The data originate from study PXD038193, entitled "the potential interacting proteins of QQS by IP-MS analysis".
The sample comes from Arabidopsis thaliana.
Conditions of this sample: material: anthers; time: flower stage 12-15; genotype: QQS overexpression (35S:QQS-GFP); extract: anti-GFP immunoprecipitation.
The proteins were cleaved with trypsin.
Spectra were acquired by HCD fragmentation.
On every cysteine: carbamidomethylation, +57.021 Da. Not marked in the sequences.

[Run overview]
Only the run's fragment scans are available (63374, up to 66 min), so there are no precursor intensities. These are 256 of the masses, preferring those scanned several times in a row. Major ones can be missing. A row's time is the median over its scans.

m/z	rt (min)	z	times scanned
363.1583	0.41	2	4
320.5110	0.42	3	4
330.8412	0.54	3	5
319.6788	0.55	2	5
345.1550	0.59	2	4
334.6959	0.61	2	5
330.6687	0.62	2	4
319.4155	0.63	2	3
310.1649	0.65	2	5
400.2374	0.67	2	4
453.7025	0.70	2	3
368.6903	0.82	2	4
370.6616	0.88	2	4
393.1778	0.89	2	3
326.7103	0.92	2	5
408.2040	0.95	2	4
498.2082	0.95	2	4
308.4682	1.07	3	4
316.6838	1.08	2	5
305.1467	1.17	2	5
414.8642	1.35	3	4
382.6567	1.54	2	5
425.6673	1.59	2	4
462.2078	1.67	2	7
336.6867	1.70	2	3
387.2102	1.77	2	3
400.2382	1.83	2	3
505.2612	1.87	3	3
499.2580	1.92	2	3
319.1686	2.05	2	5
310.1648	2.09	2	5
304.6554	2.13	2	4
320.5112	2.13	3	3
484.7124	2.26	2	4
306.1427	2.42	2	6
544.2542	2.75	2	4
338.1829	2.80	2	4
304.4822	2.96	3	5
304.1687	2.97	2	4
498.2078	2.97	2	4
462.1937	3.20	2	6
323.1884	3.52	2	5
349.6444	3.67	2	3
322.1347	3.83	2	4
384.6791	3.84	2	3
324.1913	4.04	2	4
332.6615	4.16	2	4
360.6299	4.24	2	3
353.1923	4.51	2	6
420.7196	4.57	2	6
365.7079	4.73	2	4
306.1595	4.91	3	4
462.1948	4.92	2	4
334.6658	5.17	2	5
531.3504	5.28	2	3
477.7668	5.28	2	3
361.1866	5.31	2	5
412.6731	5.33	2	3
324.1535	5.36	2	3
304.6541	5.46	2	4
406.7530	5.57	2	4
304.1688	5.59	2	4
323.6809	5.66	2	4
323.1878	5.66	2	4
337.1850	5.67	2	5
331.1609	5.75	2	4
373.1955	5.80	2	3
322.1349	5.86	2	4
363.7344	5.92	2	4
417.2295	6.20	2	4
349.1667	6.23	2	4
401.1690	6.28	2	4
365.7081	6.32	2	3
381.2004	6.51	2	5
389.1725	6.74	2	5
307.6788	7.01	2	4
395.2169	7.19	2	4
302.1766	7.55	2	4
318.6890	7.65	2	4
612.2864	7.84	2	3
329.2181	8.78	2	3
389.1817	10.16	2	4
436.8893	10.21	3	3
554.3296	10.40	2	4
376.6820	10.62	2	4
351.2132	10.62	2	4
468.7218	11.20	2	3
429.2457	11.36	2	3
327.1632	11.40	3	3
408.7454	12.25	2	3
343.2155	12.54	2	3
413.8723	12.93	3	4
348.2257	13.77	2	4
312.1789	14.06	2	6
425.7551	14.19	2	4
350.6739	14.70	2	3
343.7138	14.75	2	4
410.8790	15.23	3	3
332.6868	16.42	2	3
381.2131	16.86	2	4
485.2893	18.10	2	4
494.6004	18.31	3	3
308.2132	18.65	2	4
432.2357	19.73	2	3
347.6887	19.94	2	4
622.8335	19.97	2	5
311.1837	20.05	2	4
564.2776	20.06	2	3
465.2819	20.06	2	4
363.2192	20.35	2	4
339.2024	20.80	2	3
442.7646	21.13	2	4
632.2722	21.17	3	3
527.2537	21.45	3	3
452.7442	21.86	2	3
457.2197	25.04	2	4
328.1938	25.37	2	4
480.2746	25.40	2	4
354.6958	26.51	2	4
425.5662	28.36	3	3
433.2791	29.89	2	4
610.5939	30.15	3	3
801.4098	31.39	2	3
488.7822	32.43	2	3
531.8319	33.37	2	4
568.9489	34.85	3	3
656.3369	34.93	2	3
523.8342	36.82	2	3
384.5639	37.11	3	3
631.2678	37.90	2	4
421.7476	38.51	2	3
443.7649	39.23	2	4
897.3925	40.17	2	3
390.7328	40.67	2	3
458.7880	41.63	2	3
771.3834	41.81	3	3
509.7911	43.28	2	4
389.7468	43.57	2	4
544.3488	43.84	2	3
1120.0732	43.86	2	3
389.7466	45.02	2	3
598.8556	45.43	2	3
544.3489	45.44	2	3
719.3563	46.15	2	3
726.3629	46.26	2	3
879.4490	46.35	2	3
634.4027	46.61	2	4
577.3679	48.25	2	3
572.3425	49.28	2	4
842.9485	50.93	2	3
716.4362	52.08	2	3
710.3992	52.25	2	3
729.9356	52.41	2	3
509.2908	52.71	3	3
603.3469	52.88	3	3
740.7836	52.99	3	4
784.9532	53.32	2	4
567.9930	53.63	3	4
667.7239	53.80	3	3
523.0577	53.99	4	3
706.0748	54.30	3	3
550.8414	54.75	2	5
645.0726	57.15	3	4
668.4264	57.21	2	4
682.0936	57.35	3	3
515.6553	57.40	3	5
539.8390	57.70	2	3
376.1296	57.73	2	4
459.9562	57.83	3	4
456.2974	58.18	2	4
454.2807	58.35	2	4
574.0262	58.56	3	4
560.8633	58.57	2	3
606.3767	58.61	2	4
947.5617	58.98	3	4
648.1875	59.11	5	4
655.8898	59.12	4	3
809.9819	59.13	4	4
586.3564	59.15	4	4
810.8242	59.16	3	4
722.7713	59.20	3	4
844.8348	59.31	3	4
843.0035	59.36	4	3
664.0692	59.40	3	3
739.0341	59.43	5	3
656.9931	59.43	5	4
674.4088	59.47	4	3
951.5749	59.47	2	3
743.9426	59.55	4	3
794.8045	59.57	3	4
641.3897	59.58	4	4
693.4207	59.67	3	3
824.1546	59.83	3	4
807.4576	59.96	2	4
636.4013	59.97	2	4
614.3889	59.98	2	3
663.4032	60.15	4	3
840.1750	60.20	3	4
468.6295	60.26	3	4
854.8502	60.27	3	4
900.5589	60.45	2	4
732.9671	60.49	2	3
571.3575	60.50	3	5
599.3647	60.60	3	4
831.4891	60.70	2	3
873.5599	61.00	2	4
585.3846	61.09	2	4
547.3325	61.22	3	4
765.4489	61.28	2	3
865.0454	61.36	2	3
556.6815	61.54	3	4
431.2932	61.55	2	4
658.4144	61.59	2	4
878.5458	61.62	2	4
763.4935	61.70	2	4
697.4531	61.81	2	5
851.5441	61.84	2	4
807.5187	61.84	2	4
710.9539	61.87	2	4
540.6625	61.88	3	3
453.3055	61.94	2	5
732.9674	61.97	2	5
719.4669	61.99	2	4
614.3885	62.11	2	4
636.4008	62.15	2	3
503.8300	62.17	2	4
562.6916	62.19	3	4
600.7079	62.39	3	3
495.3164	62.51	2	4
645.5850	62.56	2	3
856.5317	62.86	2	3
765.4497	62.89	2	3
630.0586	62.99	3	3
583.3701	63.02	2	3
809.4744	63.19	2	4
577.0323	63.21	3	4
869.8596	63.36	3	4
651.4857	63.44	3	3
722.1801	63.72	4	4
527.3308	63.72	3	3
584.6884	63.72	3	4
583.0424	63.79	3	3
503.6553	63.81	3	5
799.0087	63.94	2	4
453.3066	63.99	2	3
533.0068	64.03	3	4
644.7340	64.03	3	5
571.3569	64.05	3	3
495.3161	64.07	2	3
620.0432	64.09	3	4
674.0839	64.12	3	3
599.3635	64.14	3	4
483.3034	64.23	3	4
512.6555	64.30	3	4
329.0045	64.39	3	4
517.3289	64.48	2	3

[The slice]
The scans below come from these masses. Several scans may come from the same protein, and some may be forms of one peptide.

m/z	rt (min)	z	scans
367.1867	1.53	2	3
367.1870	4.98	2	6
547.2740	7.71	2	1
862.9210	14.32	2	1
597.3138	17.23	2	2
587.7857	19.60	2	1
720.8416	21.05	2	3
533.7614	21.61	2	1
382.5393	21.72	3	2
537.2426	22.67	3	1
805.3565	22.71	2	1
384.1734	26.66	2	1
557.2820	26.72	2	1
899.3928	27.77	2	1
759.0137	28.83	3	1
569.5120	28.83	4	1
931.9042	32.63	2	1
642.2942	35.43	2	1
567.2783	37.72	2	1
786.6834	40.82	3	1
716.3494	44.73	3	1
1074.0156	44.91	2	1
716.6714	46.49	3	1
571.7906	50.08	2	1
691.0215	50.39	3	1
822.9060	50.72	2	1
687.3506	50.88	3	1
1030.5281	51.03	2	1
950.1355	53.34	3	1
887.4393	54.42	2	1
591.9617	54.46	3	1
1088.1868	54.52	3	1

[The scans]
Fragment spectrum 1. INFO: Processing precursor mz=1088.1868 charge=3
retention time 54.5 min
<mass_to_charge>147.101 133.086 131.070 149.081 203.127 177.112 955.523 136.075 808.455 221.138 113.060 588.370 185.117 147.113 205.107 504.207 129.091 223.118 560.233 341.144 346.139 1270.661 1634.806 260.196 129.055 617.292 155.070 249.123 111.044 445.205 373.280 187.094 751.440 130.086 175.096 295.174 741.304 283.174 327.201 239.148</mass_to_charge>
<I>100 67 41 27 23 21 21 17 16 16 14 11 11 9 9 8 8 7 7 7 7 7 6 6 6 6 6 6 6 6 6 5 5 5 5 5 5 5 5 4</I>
Fragment assignments: 955.523 y9+, 136.075 immonium Y, 808.455 y8+, 588.370 y6+, 147.113 y1+, 504.207 internal YPNE, 560.233 b5-H2O+, 341.144 internal PNE, 346.139 b3-H2O+, 1270.661 y12+, 1634.806 y16+, 260.196 y2+, 617.292 internal PNEYI, 249.123 a2+, 445.205 b4-H2O+, 373.280 y3+, 751.440 y7+, 130.086 y1-NH3+, 741.304 b6+
Best match: EFSVDYPNEYITAVGGSYDTVFGYGSALIK [0.90]

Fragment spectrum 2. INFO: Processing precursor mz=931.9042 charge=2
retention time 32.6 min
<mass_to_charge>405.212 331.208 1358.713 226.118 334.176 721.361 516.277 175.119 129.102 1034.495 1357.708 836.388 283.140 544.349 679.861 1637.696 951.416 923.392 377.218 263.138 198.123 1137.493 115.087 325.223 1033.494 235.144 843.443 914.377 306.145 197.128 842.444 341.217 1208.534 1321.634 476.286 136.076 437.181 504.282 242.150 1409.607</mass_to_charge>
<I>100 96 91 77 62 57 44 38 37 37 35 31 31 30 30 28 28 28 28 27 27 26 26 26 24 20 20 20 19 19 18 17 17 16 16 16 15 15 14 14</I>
Fragment assignments: 331.208 y3+, 226.118 b2+, 721.361 y7+, 175.119 y1+, 836.388 y8+, 283.140 b3+, 1637.696 y17+, 951.416 y9+, 923.392 prec-NH3++, 198.123 a2+, 1137.493 y10+, 1208.534 y11+, 437.181 b5-NH3+, 1409.607 y14+
Best match: PQGGNGGSAWDDGAFDGVR [0.99]

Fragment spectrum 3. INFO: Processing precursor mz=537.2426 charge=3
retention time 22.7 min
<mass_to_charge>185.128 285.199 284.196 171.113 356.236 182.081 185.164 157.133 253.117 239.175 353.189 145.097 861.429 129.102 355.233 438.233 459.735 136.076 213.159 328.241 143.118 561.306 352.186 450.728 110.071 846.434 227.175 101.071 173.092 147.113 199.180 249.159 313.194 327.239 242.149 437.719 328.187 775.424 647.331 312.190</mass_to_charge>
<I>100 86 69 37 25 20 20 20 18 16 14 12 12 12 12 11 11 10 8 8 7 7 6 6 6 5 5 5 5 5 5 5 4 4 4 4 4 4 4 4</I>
Fragment assignments: 145.097 a2+, 129.102 y1-H2O+, 136.076 immonium Y, 110.071 immonium H, 173.092 b2+, 147.113 y1+
Best match: TAGEHFELNEDGYK [0.25] or something unlisted [0.75]

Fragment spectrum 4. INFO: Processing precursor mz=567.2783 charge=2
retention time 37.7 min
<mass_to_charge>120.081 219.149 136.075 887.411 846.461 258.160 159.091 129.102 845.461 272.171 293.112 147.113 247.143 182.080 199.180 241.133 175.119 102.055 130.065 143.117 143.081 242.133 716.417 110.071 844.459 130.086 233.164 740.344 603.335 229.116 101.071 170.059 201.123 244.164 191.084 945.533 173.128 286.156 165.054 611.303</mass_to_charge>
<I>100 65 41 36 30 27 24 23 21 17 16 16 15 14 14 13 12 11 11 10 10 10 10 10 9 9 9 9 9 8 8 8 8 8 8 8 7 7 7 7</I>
Fragment assignments: 120.081 immonium F, 219.149 a2+, 887.411 y7+, 129.102 y1-H2O+, 147.113 y1+, 247.143 b2+, 102.055 immonium E, 130.086 y1-NH3+, 740.344 y6+, 611.303 y5+
Best match: FVFEETSFK [0.99]

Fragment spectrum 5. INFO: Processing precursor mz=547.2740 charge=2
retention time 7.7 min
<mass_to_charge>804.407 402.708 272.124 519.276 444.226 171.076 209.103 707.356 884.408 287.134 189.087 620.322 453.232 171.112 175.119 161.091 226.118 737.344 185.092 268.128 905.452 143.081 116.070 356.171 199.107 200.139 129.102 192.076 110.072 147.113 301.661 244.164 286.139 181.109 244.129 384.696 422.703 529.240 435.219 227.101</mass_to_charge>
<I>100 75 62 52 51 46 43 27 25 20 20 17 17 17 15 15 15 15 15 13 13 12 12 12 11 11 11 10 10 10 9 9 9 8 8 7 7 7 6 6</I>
Fragment assignments: 804.407 y8+, 402.708 y8++, 272.124 b3-H2O+, 519.276 y5+, 444.226 y9-H2O++, 171.076 b2-H2O+, 707.356 y7+, 189.087 b2+, 620.322 y6+, 453.232 y9++, 171.112 internal TP-CO, 161.091 a2+, 185.092 internal PS, 268.128 internal TPS-H2O, 905.452 y9+, 199.107 internal TP, 129.102 y1-H2O+, 147.113 y1+, 301.661 y6-H2O++, 286.139 internal TPS
Best match: STTPSTPSTSK [0.99]

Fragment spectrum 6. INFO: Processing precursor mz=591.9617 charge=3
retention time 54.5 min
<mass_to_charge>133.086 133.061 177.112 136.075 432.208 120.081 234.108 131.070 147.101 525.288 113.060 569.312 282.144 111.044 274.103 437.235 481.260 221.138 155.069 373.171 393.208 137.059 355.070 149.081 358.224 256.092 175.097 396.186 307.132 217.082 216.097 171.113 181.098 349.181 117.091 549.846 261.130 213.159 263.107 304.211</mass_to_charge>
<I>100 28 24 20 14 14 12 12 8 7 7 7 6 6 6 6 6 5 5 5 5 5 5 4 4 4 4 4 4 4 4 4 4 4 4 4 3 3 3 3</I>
Fragment assignments: 133.061 y1+, 136.075 immonium Y, 432.208 y4+, 120.081 immonium F, 234.108 y2+, 274.103 b3+, 373.171 b4+, 256.092 b3-H2O+, 217.082 y2-NH3+, 216.097 y2-H2O+
Best match: ASDVLYALGAYFAPTTN [0.85] or something unlisted [0.15]

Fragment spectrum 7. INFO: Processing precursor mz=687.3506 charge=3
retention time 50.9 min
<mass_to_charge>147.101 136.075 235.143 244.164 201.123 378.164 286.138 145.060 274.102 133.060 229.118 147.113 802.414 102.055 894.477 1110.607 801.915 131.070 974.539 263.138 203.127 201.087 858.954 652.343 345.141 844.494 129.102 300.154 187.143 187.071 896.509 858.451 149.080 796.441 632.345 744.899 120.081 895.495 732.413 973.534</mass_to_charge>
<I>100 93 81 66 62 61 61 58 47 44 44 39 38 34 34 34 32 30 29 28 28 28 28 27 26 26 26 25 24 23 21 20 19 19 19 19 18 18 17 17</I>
Fragment assignments: 145.060 b2+, 274.102 b3+, 147.113 y1+, 802.414 y15++ isotope, 102.055 immonium E, 801.915 y15++, 858.954 y16++ isotope, 652.343 y12++, 345.141 b4+, 129.102 y1-H2O+, 858.451 y16++, 120.081 immonium F
Best match: SGEALDAIGPHFFAVNSSLK [0.90]

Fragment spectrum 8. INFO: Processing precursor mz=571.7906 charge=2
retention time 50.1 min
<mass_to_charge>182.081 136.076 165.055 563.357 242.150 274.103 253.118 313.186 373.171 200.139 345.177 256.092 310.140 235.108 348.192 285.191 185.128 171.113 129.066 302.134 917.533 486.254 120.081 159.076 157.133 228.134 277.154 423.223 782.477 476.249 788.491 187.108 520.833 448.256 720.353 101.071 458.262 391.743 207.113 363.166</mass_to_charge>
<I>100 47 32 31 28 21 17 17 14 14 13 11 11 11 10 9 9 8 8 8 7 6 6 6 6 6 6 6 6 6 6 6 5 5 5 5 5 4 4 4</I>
Fragment assignments: 182.081 y1+, 136.076 immonium Y, 242.150 internal ALG, 274.103 b3+, 253.118 y2+, 313.186 internal ALGA, 373.171 b4+, 345.177 a4+, 256.092 b3-H2O+, 310.140 y3+, 235.108 y2-H2O+, 348.192 internal LYA, 185.128 internal AL, 171.113 internal LG, 129.066 internal GA, 302.134 internal SDV, 486.254 b5+, 159.076 b2+, 157.133 internal AL-CO, 277.154 internal LY, 423.223 y4+, 720.353 b7+, 101.071 internal GA-CO, 458.262 a5+
Best match: ASDVLYALGAY [0.90] or ASDVLYAIGAY [0.10]

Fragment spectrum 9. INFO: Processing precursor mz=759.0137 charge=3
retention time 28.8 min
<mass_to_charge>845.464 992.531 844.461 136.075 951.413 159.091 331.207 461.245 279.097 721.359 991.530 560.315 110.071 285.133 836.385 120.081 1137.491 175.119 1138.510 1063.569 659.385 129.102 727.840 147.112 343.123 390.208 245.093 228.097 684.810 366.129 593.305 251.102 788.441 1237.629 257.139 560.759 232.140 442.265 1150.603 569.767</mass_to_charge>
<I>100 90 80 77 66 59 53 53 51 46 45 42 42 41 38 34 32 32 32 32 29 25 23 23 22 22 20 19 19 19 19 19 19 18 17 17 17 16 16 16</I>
Compared with scan 2, the neutral mass is about 412.23 Da heavier. Shared peaks include scan 2's y1+, y3+, y7+, y8+, y9+ and y10+.
Fragment assignments: 951.413 y9+, 159.091 immonium W, 331.207 y3+, 721.359 y7+, 110.071 immonium H, 285.133 b2+, 836.385 y8+, 120.081 immonium F, 1137.491 y10+, 175.119 y1+, 593.305 y5+, 257.139 a2+, 560.759 b12-H2O++, 569.767 b12++
Best match: HFKPQGGNGGSAWDDGAFDGVR [0.90]
Looks chimeric with: YDSSAFGQVVATNR/2 at m/z 757.87, with 279.097 b2+, 366.129 b3+, 390.208 y3+, 461.245 y4+, 560.315 y5+, 659.385 y6+, 844.461 y8+, 991.530 y9+

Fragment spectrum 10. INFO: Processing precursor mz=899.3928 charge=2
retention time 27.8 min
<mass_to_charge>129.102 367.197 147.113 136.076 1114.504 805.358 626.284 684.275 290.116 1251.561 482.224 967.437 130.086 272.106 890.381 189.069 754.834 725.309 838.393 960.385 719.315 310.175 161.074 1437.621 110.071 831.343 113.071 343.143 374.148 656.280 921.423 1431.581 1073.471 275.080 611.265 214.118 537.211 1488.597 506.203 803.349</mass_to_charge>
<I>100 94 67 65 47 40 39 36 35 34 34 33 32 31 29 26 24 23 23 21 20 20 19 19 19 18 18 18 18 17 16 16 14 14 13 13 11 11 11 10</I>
Fragment assignments: 129.102 y1-H2O+, 367.197 y3+, 147.113 y1+, 136.076 immonium Y, 1114.504 y9+, 805.358 y14++, 626.284 y10++, 684.275 b7+, 290.116 b3+, 1251.561 y10+, 482.224 y4+, 967.437 y8+, 130.086 y1-NH3+, 272.106 b3-H2O+, 890.381 prec-H2O++, 189.069 b2+, 754.834 y13++, 725.309 y6+, 838.393 y7+, 960.385 b9+, 719.315 y12++, 310.175 y2+, 161.074 a2+, 1437.621 y12+, 110.071 immonium H, 831.343 b8+, 343.143 b4-H2O+, 656.280 a7+, 1431.581 b13+, 1073.471 b10+, 611.265 y5+, 1488.597 b14+, 803.349 a8+
Best match: GMTAGEHFELNEDGYK [0.99]

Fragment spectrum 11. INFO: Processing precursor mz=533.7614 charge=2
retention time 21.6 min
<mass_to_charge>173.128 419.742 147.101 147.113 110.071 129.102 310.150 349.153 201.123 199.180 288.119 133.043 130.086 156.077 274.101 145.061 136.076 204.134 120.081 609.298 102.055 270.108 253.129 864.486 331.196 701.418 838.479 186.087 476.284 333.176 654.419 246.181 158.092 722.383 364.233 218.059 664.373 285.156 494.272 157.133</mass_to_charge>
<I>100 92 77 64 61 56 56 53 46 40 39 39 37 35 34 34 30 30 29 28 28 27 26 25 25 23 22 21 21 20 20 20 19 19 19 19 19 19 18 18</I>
Fragment assignments: 110.071 immonium H, 310.150 y3+, 156.077 y1+, 274.101 b3+, 145.061 b2+, 609.298 y6+, 102.055 immonium E, 253.129 y2+, 722.383 y7+, 494.272 y5+
Best match: SGEALDAIGPH [0.99]

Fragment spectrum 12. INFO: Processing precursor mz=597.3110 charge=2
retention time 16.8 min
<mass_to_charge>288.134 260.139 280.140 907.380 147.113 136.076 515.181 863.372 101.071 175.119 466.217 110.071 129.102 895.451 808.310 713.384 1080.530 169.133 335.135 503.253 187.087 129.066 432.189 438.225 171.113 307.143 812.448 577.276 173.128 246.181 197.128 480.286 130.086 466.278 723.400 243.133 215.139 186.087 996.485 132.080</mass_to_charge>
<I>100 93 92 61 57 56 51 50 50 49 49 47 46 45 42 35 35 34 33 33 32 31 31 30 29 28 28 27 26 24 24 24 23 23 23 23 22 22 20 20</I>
Fragment assignments: 147.113 y1+, 136.076 immonium Y, 101.071 immonium Q, 129.102 y1-H2O+, 895.451 y9+, 1080.530 y11+, 503.253 y10-H2O++, 171.113 b2+, 246.181 y2+, 480.286 y4+, 130.086 y1-NH3+, 723.400 y7+
Best match: IGQGDSGVAYVK [0.99]

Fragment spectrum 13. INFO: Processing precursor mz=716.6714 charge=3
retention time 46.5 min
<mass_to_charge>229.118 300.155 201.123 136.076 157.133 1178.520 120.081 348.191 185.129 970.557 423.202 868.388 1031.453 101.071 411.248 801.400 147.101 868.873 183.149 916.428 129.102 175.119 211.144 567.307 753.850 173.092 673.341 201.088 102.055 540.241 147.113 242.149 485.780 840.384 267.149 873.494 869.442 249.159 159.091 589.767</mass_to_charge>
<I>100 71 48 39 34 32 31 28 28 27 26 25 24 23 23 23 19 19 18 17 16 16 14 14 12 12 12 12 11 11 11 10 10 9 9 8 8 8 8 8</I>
Fragment assignments: 229.118 b2+, 300.155 b3+, 201.123 a2+, 157.133 internal AL-CO, 1178.520 y10+, 120.081 immonium F, 185.129 internal AL, 868.388 y17++, 1031.453 y9+, 411.248 y3+, 801.400 y7+, 916.428 y8+, 175.119 y1+, 753.850 y14++, 173.092 internal EA-CO, 673.341 y5+, 201.088 internal EA, 102.055 immonium E, 242.149 internal ALG, 589.767 y10++
Best match: VEALGGN(deam)GGTIFDDGAFDHVR [0.95]

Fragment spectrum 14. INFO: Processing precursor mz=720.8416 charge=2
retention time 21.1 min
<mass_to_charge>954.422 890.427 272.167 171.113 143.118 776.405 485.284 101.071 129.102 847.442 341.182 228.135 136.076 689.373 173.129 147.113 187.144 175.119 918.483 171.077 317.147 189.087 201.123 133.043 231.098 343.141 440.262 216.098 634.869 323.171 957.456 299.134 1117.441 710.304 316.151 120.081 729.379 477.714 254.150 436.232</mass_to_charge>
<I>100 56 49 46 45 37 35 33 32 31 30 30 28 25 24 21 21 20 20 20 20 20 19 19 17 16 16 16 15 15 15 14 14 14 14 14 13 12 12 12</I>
Fragment assignments: 954.422 y8+, 890.427 y8-CH4SO+, 171.113 b2+, 143.118 a2+, 101.071 immonium Q, 129.102 y1-H2O+, 341.182 b4-H2O+, 147.113 y1+, 317.147 internal TSQ, 299.134 internal TSQ-H2O, 710.304 y6+, 120.081 immonium F, 477.714 y8++, 254.150 b3-H2O+
Best match: GITSQPFGM(ox)ETEK [0.90]

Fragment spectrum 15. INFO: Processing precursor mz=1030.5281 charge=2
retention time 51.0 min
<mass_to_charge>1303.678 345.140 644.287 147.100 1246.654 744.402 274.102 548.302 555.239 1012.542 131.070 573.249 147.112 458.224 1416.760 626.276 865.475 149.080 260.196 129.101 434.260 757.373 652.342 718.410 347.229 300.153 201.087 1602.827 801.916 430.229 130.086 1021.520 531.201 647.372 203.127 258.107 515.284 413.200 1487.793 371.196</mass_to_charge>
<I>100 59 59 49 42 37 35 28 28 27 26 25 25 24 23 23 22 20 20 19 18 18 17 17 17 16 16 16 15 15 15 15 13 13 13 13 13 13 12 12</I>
Same neutral mass as scan 7, at another charge and at about the same time. The peaks in common include scan 7's b3+, b4+, y1+, y12++ and y15++.
Fragment assignments: 1303.678 y12+, 345.140 b4+, 644.287 b7+, 1246.654 y11+, 744.402 y14++, 274.102 b3+, 548.302 y5+, 555.239 b6-H2O+, 1012.542 y9+, 573.249 b6+, 147.112 y1+, 458.224 b5+, 1416.760 y13+, 626.276 b7-H2O+, 865.475 y8+, 260.196 y2+, 129.101 y1-H2O+, 434.260 y4+, 757.373 b8+, 652.342 y12++, 718.410 y7+, 347.229 y3+, 300.153 internal ALD, 201.087 internal EA, 1602.827 y15+, 801.916 y15++, 430.229 a5+, 130.086 y1-NH3+, 1021.520 prec-H2O++, 647.372 y6+, 258.107 internal GEA, 1487.793 y14+
Best match: SGEALDAIGPHFFAVNSSLK [0.99]

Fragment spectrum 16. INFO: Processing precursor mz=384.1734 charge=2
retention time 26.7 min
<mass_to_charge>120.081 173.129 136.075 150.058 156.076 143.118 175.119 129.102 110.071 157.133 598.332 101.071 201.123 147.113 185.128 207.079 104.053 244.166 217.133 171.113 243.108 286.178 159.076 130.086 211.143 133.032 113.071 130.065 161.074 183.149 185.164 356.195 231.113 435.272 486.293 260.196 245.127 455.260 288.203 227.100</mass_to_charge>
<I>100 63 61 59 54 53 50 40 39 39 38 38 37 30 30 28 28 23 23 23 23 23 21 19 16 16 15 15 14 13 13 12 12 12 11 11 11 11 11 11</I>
Fragment assignments: none
Best match: unknown

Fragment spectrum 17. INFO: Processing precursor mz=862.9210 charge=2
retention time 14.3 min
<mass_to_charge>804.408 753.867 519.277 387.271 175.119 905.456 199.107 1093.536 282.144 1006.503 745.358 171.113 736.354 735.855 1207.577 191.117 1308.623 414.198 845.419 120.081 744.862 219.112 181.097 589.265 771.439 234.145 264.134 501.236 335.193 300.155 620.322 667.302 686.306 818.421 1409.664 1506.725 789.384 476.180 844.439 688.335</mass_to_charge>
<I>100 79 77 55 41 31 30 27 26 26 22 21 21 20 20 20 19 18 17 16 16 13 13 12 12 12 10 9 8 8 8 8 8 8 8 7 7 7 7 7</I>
Compared with scan 5, the neutral mass is about 631.29 Da heavier. Recurring here: scan 5's y5+, y6+, y8+ and y9+.
Fragment assignments: 804.408 y8+, 753.867 y15++, 519.277 y5+, 905.456 y9+, 199.107 internal PT, 1093.536 y11+, 282.144 internal PTT-H2O, 1006.503 y10+, 745.358 y15-NH3++, 171.113 internal PT-CO, 1207.577 y12+, 191.117 a2+, 1308.623 y13+, 414.198 internal PTTN, 120.081 immonium F, 744.862 y15-H2O++, 219.112 b2+, 181.097 internal PT-H2O, 234.145 y2+, 335.193 y3+, 300.155 internal PTT, 620.322 y6+, 1409.664 y14+, 1506.725 y15+, 789.384 y16++
Best match: FAPTTNSTTPSTPSTSK [0.99]

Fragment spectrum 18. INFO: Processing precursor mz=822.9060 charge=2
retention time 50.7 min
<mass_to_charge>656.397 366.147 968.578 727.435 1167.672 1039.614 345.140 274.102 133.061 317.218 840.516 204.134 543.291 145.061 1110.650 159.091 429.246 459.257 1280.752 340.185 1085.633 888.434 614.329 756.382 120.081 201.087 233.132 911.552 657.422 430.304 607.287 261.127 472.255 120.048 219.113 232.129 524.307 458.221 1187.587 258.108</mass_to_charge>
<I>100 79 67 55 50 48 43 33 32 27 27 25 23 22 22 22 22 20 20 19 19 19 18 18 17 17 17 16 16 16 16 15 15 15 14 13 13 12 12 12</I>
Relative to scan 7, the neutral mass is about 415.23 Da lighter. Recurring here: scan 7's b2+, b3+ and b4+.
Fragment assignments: 345.140 b4+, 274.102 b3+, 133.061 y1+, 145.061 b2+, 888.434 y8+, 120.081 immonium F, 232.129 y2+, 458.221 b5+, 1187.587 y11+
Best match: SGEALDAIGPHFFAVN [0.85] or something unlisted [0.15]

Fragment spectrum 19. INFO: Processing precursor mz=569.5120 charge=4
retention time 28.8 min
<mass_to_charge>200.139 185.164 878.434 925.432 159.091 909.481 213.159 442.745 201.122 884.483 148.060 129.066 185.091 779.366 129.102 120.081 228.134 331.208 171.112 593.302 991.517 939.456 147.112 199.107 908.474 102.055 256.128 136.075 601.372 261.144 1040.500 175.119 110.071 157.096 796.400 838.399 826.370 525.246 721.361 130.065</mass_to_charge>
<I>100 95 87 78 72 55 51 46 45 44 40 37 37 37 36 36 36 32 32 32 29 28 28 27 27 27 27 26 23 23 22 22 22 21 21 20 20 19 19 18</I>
Same neutral mass as scan 9, in a different charge state and at about the same time. The peaks in common include scan 9's y1+, y3+, y5+ and y7+.
Fragment assignments: 159.091 immonium W, 120.081 immonium F, 331.208 y3+, 593.302 y5+, 175.119 y1+, 110.071 immonium H, 525.246 b11-H2O++, 721.361 y7+
Best match: HFKPQGGNGGSAWDDGAFDGVR [0.60] or something unlisted [0.40]

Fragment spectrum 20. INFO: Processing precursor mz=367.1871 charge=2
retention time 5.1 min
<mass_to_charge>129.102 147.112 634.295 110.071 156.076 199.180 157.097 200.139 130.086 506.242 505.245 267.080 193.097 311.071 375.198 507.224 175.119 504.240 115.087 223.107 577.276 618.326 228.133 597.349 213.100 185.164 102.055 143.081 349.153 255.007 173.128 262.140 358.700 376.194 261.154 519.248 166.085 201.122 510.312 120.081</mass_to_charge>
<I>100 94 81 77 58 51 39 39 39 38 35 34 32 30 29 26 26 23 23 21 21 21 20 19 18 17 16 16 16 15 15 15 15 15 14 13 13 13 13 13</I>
Fragment assignments: 129.102 a2+, 147.112 y1+, 634.295 y7+, 157.097 b2+, 200.139 a3+, 130.086 y1-NH3+, 506.242 y5+, 375.198 y4+, 577.276 y6+, 228.133 b3+, 261.154 y2+
Best match: VGAMGGNK [0.99]

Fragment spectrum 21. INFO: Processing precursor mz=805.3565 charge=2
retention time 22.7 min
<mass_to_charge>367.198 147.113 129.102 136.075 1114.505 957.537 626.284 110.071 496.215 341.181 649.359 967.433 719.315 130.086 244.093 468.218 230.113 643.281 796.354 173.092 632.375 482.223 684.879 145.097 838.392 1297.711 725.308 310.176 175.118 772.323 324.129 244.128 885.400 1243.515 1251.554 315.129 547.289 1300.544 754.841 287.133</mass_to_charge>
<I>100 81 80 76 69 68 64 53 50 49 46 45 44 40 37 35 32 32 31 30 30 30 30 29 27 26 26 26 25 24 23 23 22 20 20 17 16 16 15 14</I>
Against scan 10, this peptide measures about 188.07 Da lighter. Shared peaks include that scan's y6+, y7+, y8+, y9+, y10+, y10++, y12++ and y13++. Shifted by that mass: scan 10's b7+ to 496.215 (b5+ here), b8+ to 643.281 (b6+ here), b9+ to 772.323 (b7+ here), b10+ to 885.400 (b8+ here), b13+ to 1243.515 (b11+ here).
Fragment assignments: 367.198 y3+, 147.113 y1+, 129.102 y1-H2O+, 136.075 immonium Y, 1114.505 y9+, 626.284 y10++, 110.071 immonium H, 496.215 b5+, 967.433 y8+, 719.315 y12++, 130.086 y1-NH3+, 244.093 internal NE, 468.218 a5+, 230.113 b3+, 643.281 b6+, 796.354 prec-H2O++, 173.092 b2+, 482.223 y4+, 145.097 a2+, 838.392 y7+, 725.308 y6+, 310.176 y2+, 772.323 b7+, 324.129 internal GEH, 885.400 b8+, 1243.515 b11+, 1251.554 y10+, 1300.544 b12+, 754.841 y13++
Best match: TAGEHFELNEDGYK [0.99]

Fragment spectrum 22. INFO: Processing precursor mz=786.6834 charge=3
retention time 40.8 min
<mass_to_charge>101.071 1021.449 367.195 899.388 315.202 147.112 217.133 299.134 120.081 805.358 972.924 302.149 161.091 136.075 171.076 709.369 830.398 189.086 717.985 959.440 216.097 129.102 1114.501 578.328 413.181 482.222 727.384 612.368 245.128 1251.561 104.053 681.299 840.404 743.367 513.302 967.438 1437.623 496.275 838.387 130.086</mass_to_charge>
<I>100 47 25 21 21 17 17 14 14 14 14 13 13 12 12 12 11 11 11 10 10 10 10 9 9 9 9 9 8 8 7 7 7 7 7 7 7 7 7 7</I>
Relative to scan 10, this peptide measures about 560.26 Da heavier. The peaks in common include scan 10's y3+, y4+, y7+, y8+, y9+, y10+, y12+ and y14++.
Fragment assignments: 101.071 immonium Q, 1021.449 y18++, 367.195 y3+, 899.388 y16++, 147.112 y1+, 217.133 internal PF-CO, 299.134 b3-H2O+, 120.081 immonium F, 805.358 y14++, 972.924 y17++, 302.149 internal PFG, 161.091 a2+, 136.075 immonium Y, 171.076 b2-H2O+, 189.086 b2+, 216.097 internal SQ, 129.102 y1-H2O+, 1114.501 y9+, 482.222 y4+, 245.128 internal PF, 1251.561 y10+, 104.053 immonium M, 681.299 y18+++, 967.438 y8+, 1437.623 y12+, 838.387 y7+, 130.086 y1-NH3+
Best match: TSQPFGMTAGEHFELNEDGYK [0.99]

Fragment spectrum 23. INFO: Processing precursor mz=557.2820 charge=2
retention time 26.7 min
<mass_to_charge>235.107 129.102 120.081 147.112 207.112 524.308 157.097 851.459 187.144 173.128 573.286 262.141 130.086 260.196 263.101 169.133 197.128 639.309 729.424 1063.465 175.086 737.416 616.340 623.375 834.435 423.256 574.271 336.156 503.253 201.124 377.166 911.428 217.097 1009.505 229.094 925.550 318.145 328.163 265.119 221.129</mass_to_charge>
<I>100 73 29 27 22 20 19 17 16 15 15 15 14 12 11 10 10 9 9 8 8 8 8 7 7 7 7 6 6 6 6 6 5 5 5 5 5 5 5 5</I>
Fragment assignments: 235.107 a2+, 129.102 y1-H2O+, 120.081 immonium F, 147.112 y1+, 524.308 y4+, 851.459 y7+, 173.128 internal VT-CO, 130.086 y1-NH3+, 260.196 y2+, 263.101 b2+, 737.416 y6+, 623.375 y5+, 834.435 y7-NH3+, 423.256 y3+, 201.124 internal VT, 229.094 internal NN, 265.119 internal TY
Best match: DFNNVTYIK [0.99]

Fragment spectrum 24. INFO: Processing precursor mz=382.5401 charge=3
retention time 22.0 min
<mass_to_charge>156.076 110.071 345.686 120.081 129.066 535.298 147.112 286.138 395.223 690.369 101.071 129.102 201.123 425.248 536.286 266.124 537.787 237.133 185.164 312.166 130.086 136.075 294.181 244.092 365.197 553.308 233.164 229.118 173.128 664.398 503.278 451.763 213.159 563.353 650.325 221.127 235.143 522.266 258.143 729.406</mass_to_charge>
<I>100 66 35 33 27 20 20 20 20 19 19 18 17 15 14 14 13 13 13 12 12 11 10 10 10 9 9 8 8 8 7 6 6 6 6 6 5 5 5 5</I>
Fragment assignments: 156.076 y1+, 110.071 immonium H, 345.686 y6++, 129.066 b2+, 286.138 internal GDL, 395.223 y7++, 690.369 y6+, 101.071 a2+, 201.123 internal DL-CO, 425.248 y4+, 536.286 y5-NH3+, 266.124 internal HQ, 537.787 y10++, 237.133 y2-H2O+, 185.164 internal LV-CO, 312.166 y3+, 244.092 b3+, 553.308 y5+, 229.118 internal DL, 451.763 y8++, 213.159 internal LV
Best match: AGDLVHQIGVH [0.99]

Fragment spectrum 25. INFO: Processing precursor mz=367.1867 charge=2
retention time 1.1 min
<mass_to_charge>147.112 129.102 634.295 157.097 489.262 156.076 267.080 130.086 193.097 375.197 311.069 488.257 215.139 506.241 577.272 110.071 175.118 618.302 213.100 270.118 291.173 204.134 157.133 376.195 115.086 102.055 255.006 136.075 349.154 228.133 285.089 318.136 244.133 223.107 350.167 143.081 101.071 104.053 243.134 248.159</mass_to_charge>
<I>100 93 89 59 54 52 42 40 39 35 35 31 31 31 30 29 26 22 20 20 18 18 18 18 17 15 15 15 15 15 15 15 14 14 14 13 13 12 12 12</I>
Same precursor as scan 20, but 4 min earlier. Shared peaks include scan 20's b2+, b3+, y1+, y4+, y5+, y6+ and y7+.
Fragment assignments: 147.112 y1+, 129.102 a2+, 634.295 y7+, 157.097 b2+, 130.086 y1-NH3+, 375.197 y4+, 506.241 y5+, 577.272 y6+, 228.133 b3+, 104.053 immonium M
Best match: VGAMGGNK [0.99]

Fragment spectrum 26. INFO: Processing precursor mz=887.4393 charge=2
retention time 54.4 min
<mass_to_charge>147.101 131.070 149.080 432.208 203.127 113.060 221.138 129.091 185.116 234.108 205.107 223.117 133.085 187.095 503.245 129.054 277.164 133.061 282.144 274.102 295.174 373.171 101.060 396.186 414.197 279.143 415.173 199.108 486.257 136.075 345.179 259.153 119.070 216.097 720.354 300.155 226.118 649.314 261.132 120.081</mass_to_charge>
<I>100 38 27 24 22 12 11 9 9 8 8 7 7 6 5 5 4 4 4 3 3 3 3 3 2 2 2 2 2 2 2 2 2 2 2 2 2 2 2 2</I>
The same neutral mass as scan 6, at another charge and at about the same time. Shared peaks include that scan's b3+, b4+, y1+, y2+ and y4+.
Fragment assignments: 432.208 y4+, 234.108 y2+, 503.245 y5+, 133.061 y1+, 274.102 b3+, 373.171 b4+, 414.197 y4-H2O+, 486.257 b5+, 136.075 immonium Y, 345.179 a4+, 216.097 y2-H2O+, 720.354 b7+, 649.314 b6+, 120.081 immonium F
Best match: ASDVLYALGAYFAPTTN [0.99]

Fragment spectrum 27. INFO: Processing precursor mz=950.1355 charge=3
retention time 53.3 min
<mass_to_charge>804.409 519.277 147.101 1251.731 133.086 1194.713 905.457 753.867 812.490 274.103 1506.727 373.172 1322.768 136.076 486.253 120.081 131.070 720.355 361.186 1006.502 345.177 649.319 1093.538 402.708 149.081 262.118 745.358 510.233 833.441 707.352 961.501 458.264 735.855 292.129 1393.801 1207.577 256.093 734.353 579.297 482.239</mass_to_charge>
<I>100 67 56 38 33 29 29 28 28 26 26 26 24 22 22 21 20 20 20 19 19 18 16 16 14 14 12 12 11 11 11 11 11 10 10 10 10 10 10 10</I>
Compared with scan 26, the neutral mass is about 1074.52 Da heavier. The peaks in common include that scan's b3+, b4+, b5+, b6+ and b7+. Shifted by that mass: scan 26's y1+ to 1207.577 (y12+ here), y4+ to 1506.727 (y15+ here).
Fragment assignments: 804.409 y8+, 519.277 y5+, 905.457 y9+, 753.867 y15++, 274.103 b3+, 1506.727 y15+, 373.172 b4+, 136.076 immonium Y, 486.253 b5+, 120.081 immonium F, 720.355 b7+, 1006.502 y10+, 345.177 y7-H2O++, 649.319 b6+, 1093.538 y11+, 402.708 y8++, 745.358 y15-NH3++, 833.441 b8+, 707.352 y7+, 961.501 b10+, 458.264 a5+, 292.129 internal GAY, 1207.577 y12+, 256.093 b3-H2O+
Best match: ASDVLYALGAYFAPTTNSTTPSTPSTSK [0.99]
Looks chimeric with: VFNFAAGPATLPENVLLK/2 at m/z 951.03, with 361.186 b3+, 812.490 y7+, 1194.713 y11+, 1251.731 y12+, 1322.768 y13+, 1393.801 y14+

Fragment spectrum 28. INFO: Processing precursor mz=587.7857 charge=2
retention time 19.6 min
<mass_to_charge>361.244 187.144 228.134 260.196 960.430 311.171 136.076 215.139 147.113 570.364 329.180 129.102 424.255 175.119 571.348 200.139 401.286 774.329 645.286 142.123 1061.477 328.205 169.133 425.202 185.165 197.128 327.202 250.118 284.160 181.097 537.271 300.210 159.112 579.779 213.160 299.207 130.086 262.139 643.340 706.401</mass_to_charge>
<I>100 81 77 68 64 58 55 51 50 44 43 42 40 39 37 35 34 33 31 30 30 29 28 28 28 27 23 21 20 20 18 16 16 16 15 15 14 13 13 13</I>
Fragment assignments: 187.144 a2+, 960.430 y8+, 136.076 immonium Y, 215.139 b2+, 147.113 y1+, 129.102 y1-H2O+, 774.329 y6+, 645.286 y5+, 1061.477 y9+, 425.202 y3+, 197.128 b2-H2O+, 284.160 b3-H2O+, 130.086 y1-NH3+, 262.139 y2+
Best match: ITSVEGYYDK [0.99]

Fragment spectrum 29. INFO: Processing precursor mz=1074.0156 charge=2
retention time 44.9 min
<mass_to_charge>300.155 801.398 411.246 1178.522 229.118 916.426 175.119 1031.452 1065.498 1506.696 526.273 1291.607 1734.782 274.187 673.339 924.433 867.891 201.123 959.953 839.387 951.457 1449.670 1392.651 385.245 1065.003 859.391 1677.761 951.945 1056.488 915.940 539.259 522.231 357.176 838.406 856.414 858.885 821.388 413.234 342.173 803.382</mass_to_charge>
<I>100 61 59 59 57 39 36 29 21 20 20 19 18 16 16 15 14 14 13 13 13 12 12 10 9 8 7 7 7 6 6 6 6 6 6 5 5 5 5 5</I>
Relative to scan 13, this peptide measures about 0.98 Da lighter. The peaks in common include scan 13's b3+, y1+, y3+, y5+, y7+, y8+, y9+ and y10+. Moved by the same mass, divided by the ion's charge: that scan's y17++ to 867.891.
Fragment assignments: 300.155 b3+, 801.398 y7+, 411.246 y3+, 1178.522 y10+, 229.118 b2+, 916.426 y8+, 175.119 y1+, 1031.452 y9+, 1065.498 prec-NH3++, 1506.696 y14+, 526.273 y4+, 1291.607 y11+, 1734.782 y17+, 274.187 y2+, 673.339 y5+, 924.433 y18++, 867.891 y17++, 201.123 a2+, 959.953 y19++, 839.387 y16++, 1449.670 y13+, 1392.651 y12+, 1065.003 prec-H2O++, 859.391 y17-H2O++ isotope, 1677.761 y16+, 838.406 b10-H2O+, 856.414 b10+, 858.885 y17-H2O++
Best match: VEALGGNGGTIFDDGAFDHVR [0.99]

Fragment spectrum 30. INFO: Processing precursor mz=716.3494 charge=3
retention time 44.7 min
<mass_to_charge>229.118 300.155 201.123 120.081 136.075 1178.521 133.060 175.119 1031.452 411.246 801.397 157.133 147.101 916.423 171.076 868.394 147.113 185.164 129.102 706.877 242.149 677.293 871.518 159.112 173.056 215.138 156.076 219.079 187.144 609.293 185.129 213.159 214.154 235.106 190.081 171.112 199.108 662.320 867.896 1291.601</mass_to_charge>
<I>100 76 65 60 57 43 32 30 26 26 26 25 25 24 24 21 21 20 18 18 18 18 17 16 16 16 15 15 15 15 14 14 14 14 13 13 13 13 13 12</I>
Same neutral mass as scan 29, at another charge and at about the same time. The peaks in common include scan 29's y1+, y3+, y7+, y8+, y9+, y10+, y11+ and y17++.
Fragment assignments: 229.118 b2+, 300.155 b3+, 201.123 a2+, 120.081 immonium F, 1178.521 y10+, 175.119 y1+, 1031.452 y9+, 411.246 y3+, 801.397 y7+, 157.133 internal AL-CO, 916.423 y8+, 868.394 y17++ isotope, 242.149 internal ALG, 173.056 internal DG, 215.138 internal TI, 187.144 internal TI-CO, 185.129 internal AL, 171.112 internal LG, 867.896 y17++, 1291.601 y11+
Best match: VEALGGNGGTIFDDGAFDHVR [0.90]

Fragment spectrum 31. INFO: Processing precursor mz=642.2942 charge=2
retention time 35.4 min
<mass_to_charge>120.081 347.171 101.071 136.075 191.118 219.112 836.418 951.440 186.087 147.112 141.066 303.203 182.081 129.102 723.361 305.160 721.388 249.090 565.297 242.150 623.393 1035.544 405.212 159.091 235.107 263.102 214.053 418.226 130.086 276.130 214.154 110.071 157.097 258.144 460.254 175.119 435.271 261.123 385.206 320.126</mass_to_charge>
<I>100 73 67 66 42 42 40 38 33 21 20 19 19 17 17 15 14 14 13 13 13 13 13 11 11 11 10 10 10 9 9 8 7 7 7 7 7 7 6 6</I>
Fragment assignments: 120.081 immonium F, 836.418 y8+, 951.440 y9+, 186.087 b3+, 147.112 y1+, 303.203 y3+, 129.102 y1-H2O+, 721.388 y7+, 565.297 y5+, 418.226 y4+, 130.086 y1-NH3+, 320.126 internal FDG
Best match: GGAFDDGVFDGVK [0.90]

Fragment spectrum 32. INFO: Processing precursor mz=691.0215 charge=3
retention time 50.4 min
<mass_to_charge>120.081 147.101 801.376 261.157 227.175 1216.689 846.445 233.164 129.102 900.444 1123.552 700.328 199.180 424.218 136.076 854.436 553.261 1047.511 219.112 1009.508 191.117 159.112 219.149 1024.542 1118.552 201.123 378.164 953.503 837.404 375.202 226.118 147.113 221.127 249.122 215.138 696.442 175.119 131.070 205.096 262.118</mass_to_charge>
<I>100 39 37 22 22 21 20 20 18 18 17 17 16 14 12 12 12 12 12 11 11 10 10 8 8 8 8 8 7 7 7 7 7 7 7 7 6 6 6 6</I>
Fragment assignments: 120.081 immonium F, 801.376 y6+, 261.157 y2+, 227.175 b2+, 129.102 y1-H2O+, 900.444 y7+, 700.328 y5+, 199.180 a2+, 424.218 y3+, 136.076 immonium Y, 854.436 b9+, 553.261 y4+, 1047.511 y8+, 219.112 internal AF, 191.117 internal AF-CO, 1024.542 b11+, 1118.552 y9+, 201.123 internal VT, 378.164 internal TFE, 953.503 b10+, 837.404 b9-NH3+, 375.202 internal GVAF, 147.113 y1+, 221.127 internal TF-CO, 249.122 internal TF
Best match: ILVGQGNDGVAFVTFEYNK [0.99]

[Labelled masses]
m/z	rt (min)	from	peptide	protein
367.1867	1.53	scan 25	VGAMGGNK	F-ATMBP (or a close relative)
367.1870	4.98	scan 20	VGAMGGNK	F-ATMBP (or a close relative)
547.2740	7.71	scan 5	STTPSTPSTSK	F-ATMBP
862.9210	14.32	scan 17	FAPTTNSTTPSTPSTSK	F-ATMBP
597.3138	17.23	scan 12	IGQGDSGVAYVK	F-ATMBP (or a close relative)
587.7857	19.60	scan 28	ITSVEGYYDK	F-ATMBP (or a close relative)
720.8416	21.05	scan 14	GITSQPFGM(ox)ETEK	F-ATMBP
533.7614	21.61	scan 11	SGEALDAIGPH	F-ATMBP (or a close relative)
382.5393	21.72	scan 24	AGDLVHQIGVH	F-ATMBP (or a close relative)
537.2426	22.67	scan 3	TAGEHFELNEDGYK (only a guess)	F-ATMBP, if the peptide is right
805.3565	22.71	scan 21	TAGEHFELNEDGYK	F-ATMBP
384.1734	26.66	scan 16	unlabelled	-
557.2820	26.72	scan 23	DFNNVTYIK	F-ATMBP (or a close relative)
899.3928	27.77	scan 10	GMTAGEHFELNEDGYK	F-ATMBP
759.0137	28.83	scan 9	HFKPQGGNGGSAWDDGAFDGVR	F-ATMBP (or a close relative)
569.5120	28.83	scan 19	HFKPQGGNGGSAWDDGAFDGVR (uncertain)	F-ATMBP (or a close relative), if the peptide is right
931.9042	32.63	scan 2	PQGGNGGSAWDDGAFDGVR	F-ATMBP (or a close relative)
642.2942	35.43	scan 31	GGAFDDGVFDGVK	F-ATMBP (or a close relative)
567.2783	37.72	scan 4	FVFEETSFK	F-ATMBP (or a close relative)
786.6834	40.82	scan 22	TSQPFGMTAGEHFELNEDGYK	F-ATMBP
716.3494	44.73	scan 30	VEALGGNGGTIFDDGAFDHVR	F-ATMBP (or a close relative)
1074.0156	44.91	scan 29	VEALGGNGGTIFDDGAFDHVR	F-ATMBP (or a close relative)
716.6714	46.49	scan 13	VEALGGN(deam)GGTIFDDGAFDHVR	F-ATMBP (or a close relative)
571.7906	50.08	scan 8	ASDVLYALGAY	F-ATMBP (or a close relative)
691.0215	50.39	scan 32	ILVGQGNDGVAFVTFEYNK	F-ATMBP (or a close relative)
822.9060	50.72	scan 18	SGEALDAIGPHFFAVN	F-ATMBP (or a close relative)
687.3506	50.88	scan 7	SGEALDAIGPHFFAVNSSLK	F-ATMBP (or a close relative)
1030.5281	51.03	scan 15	SGEALDAIGPHFFAVNSSLK	F-ATMBP (or a close relative)
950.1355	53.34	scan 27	ASDVLYALGAYFAPTTNSTTPSTPSTSK	F-ATMBP
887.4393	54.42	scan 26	ASDVLYALGAYFAPTTN	F-ATMBP (or a close relative)
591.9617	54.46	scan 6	ASDVLYALGAYFAPTTN	F-ATMBP (or a close relative)
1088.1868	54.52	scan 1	EFSVDYPNEYITAVGGSYDTVFGYGSALIK	F-ATMBP (or a close relative)

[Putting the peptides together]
- Scans 1, 2, 4, 5, 6, 7, 8, 9, 10, 11, 12, 13, 14, 15, 17, 18, 20, 21, 22, 23, 24, 25, 26, 27, 28, 29, 30, 31 and 32: 24 peptides of Myrosinase-binding protein 2 (F-ATMBP, Q9SAV1). These scans cover residues 5-25, 32-40, 63-92, 138-179, 262-270, 337-357, 361-372, 433-445, 464-491, 515-533, 563-572, 592-612 and 620-630 of its 642 residues. 17 of the peptides could also come from a close relative. Scans 3 and 19 may belong here too.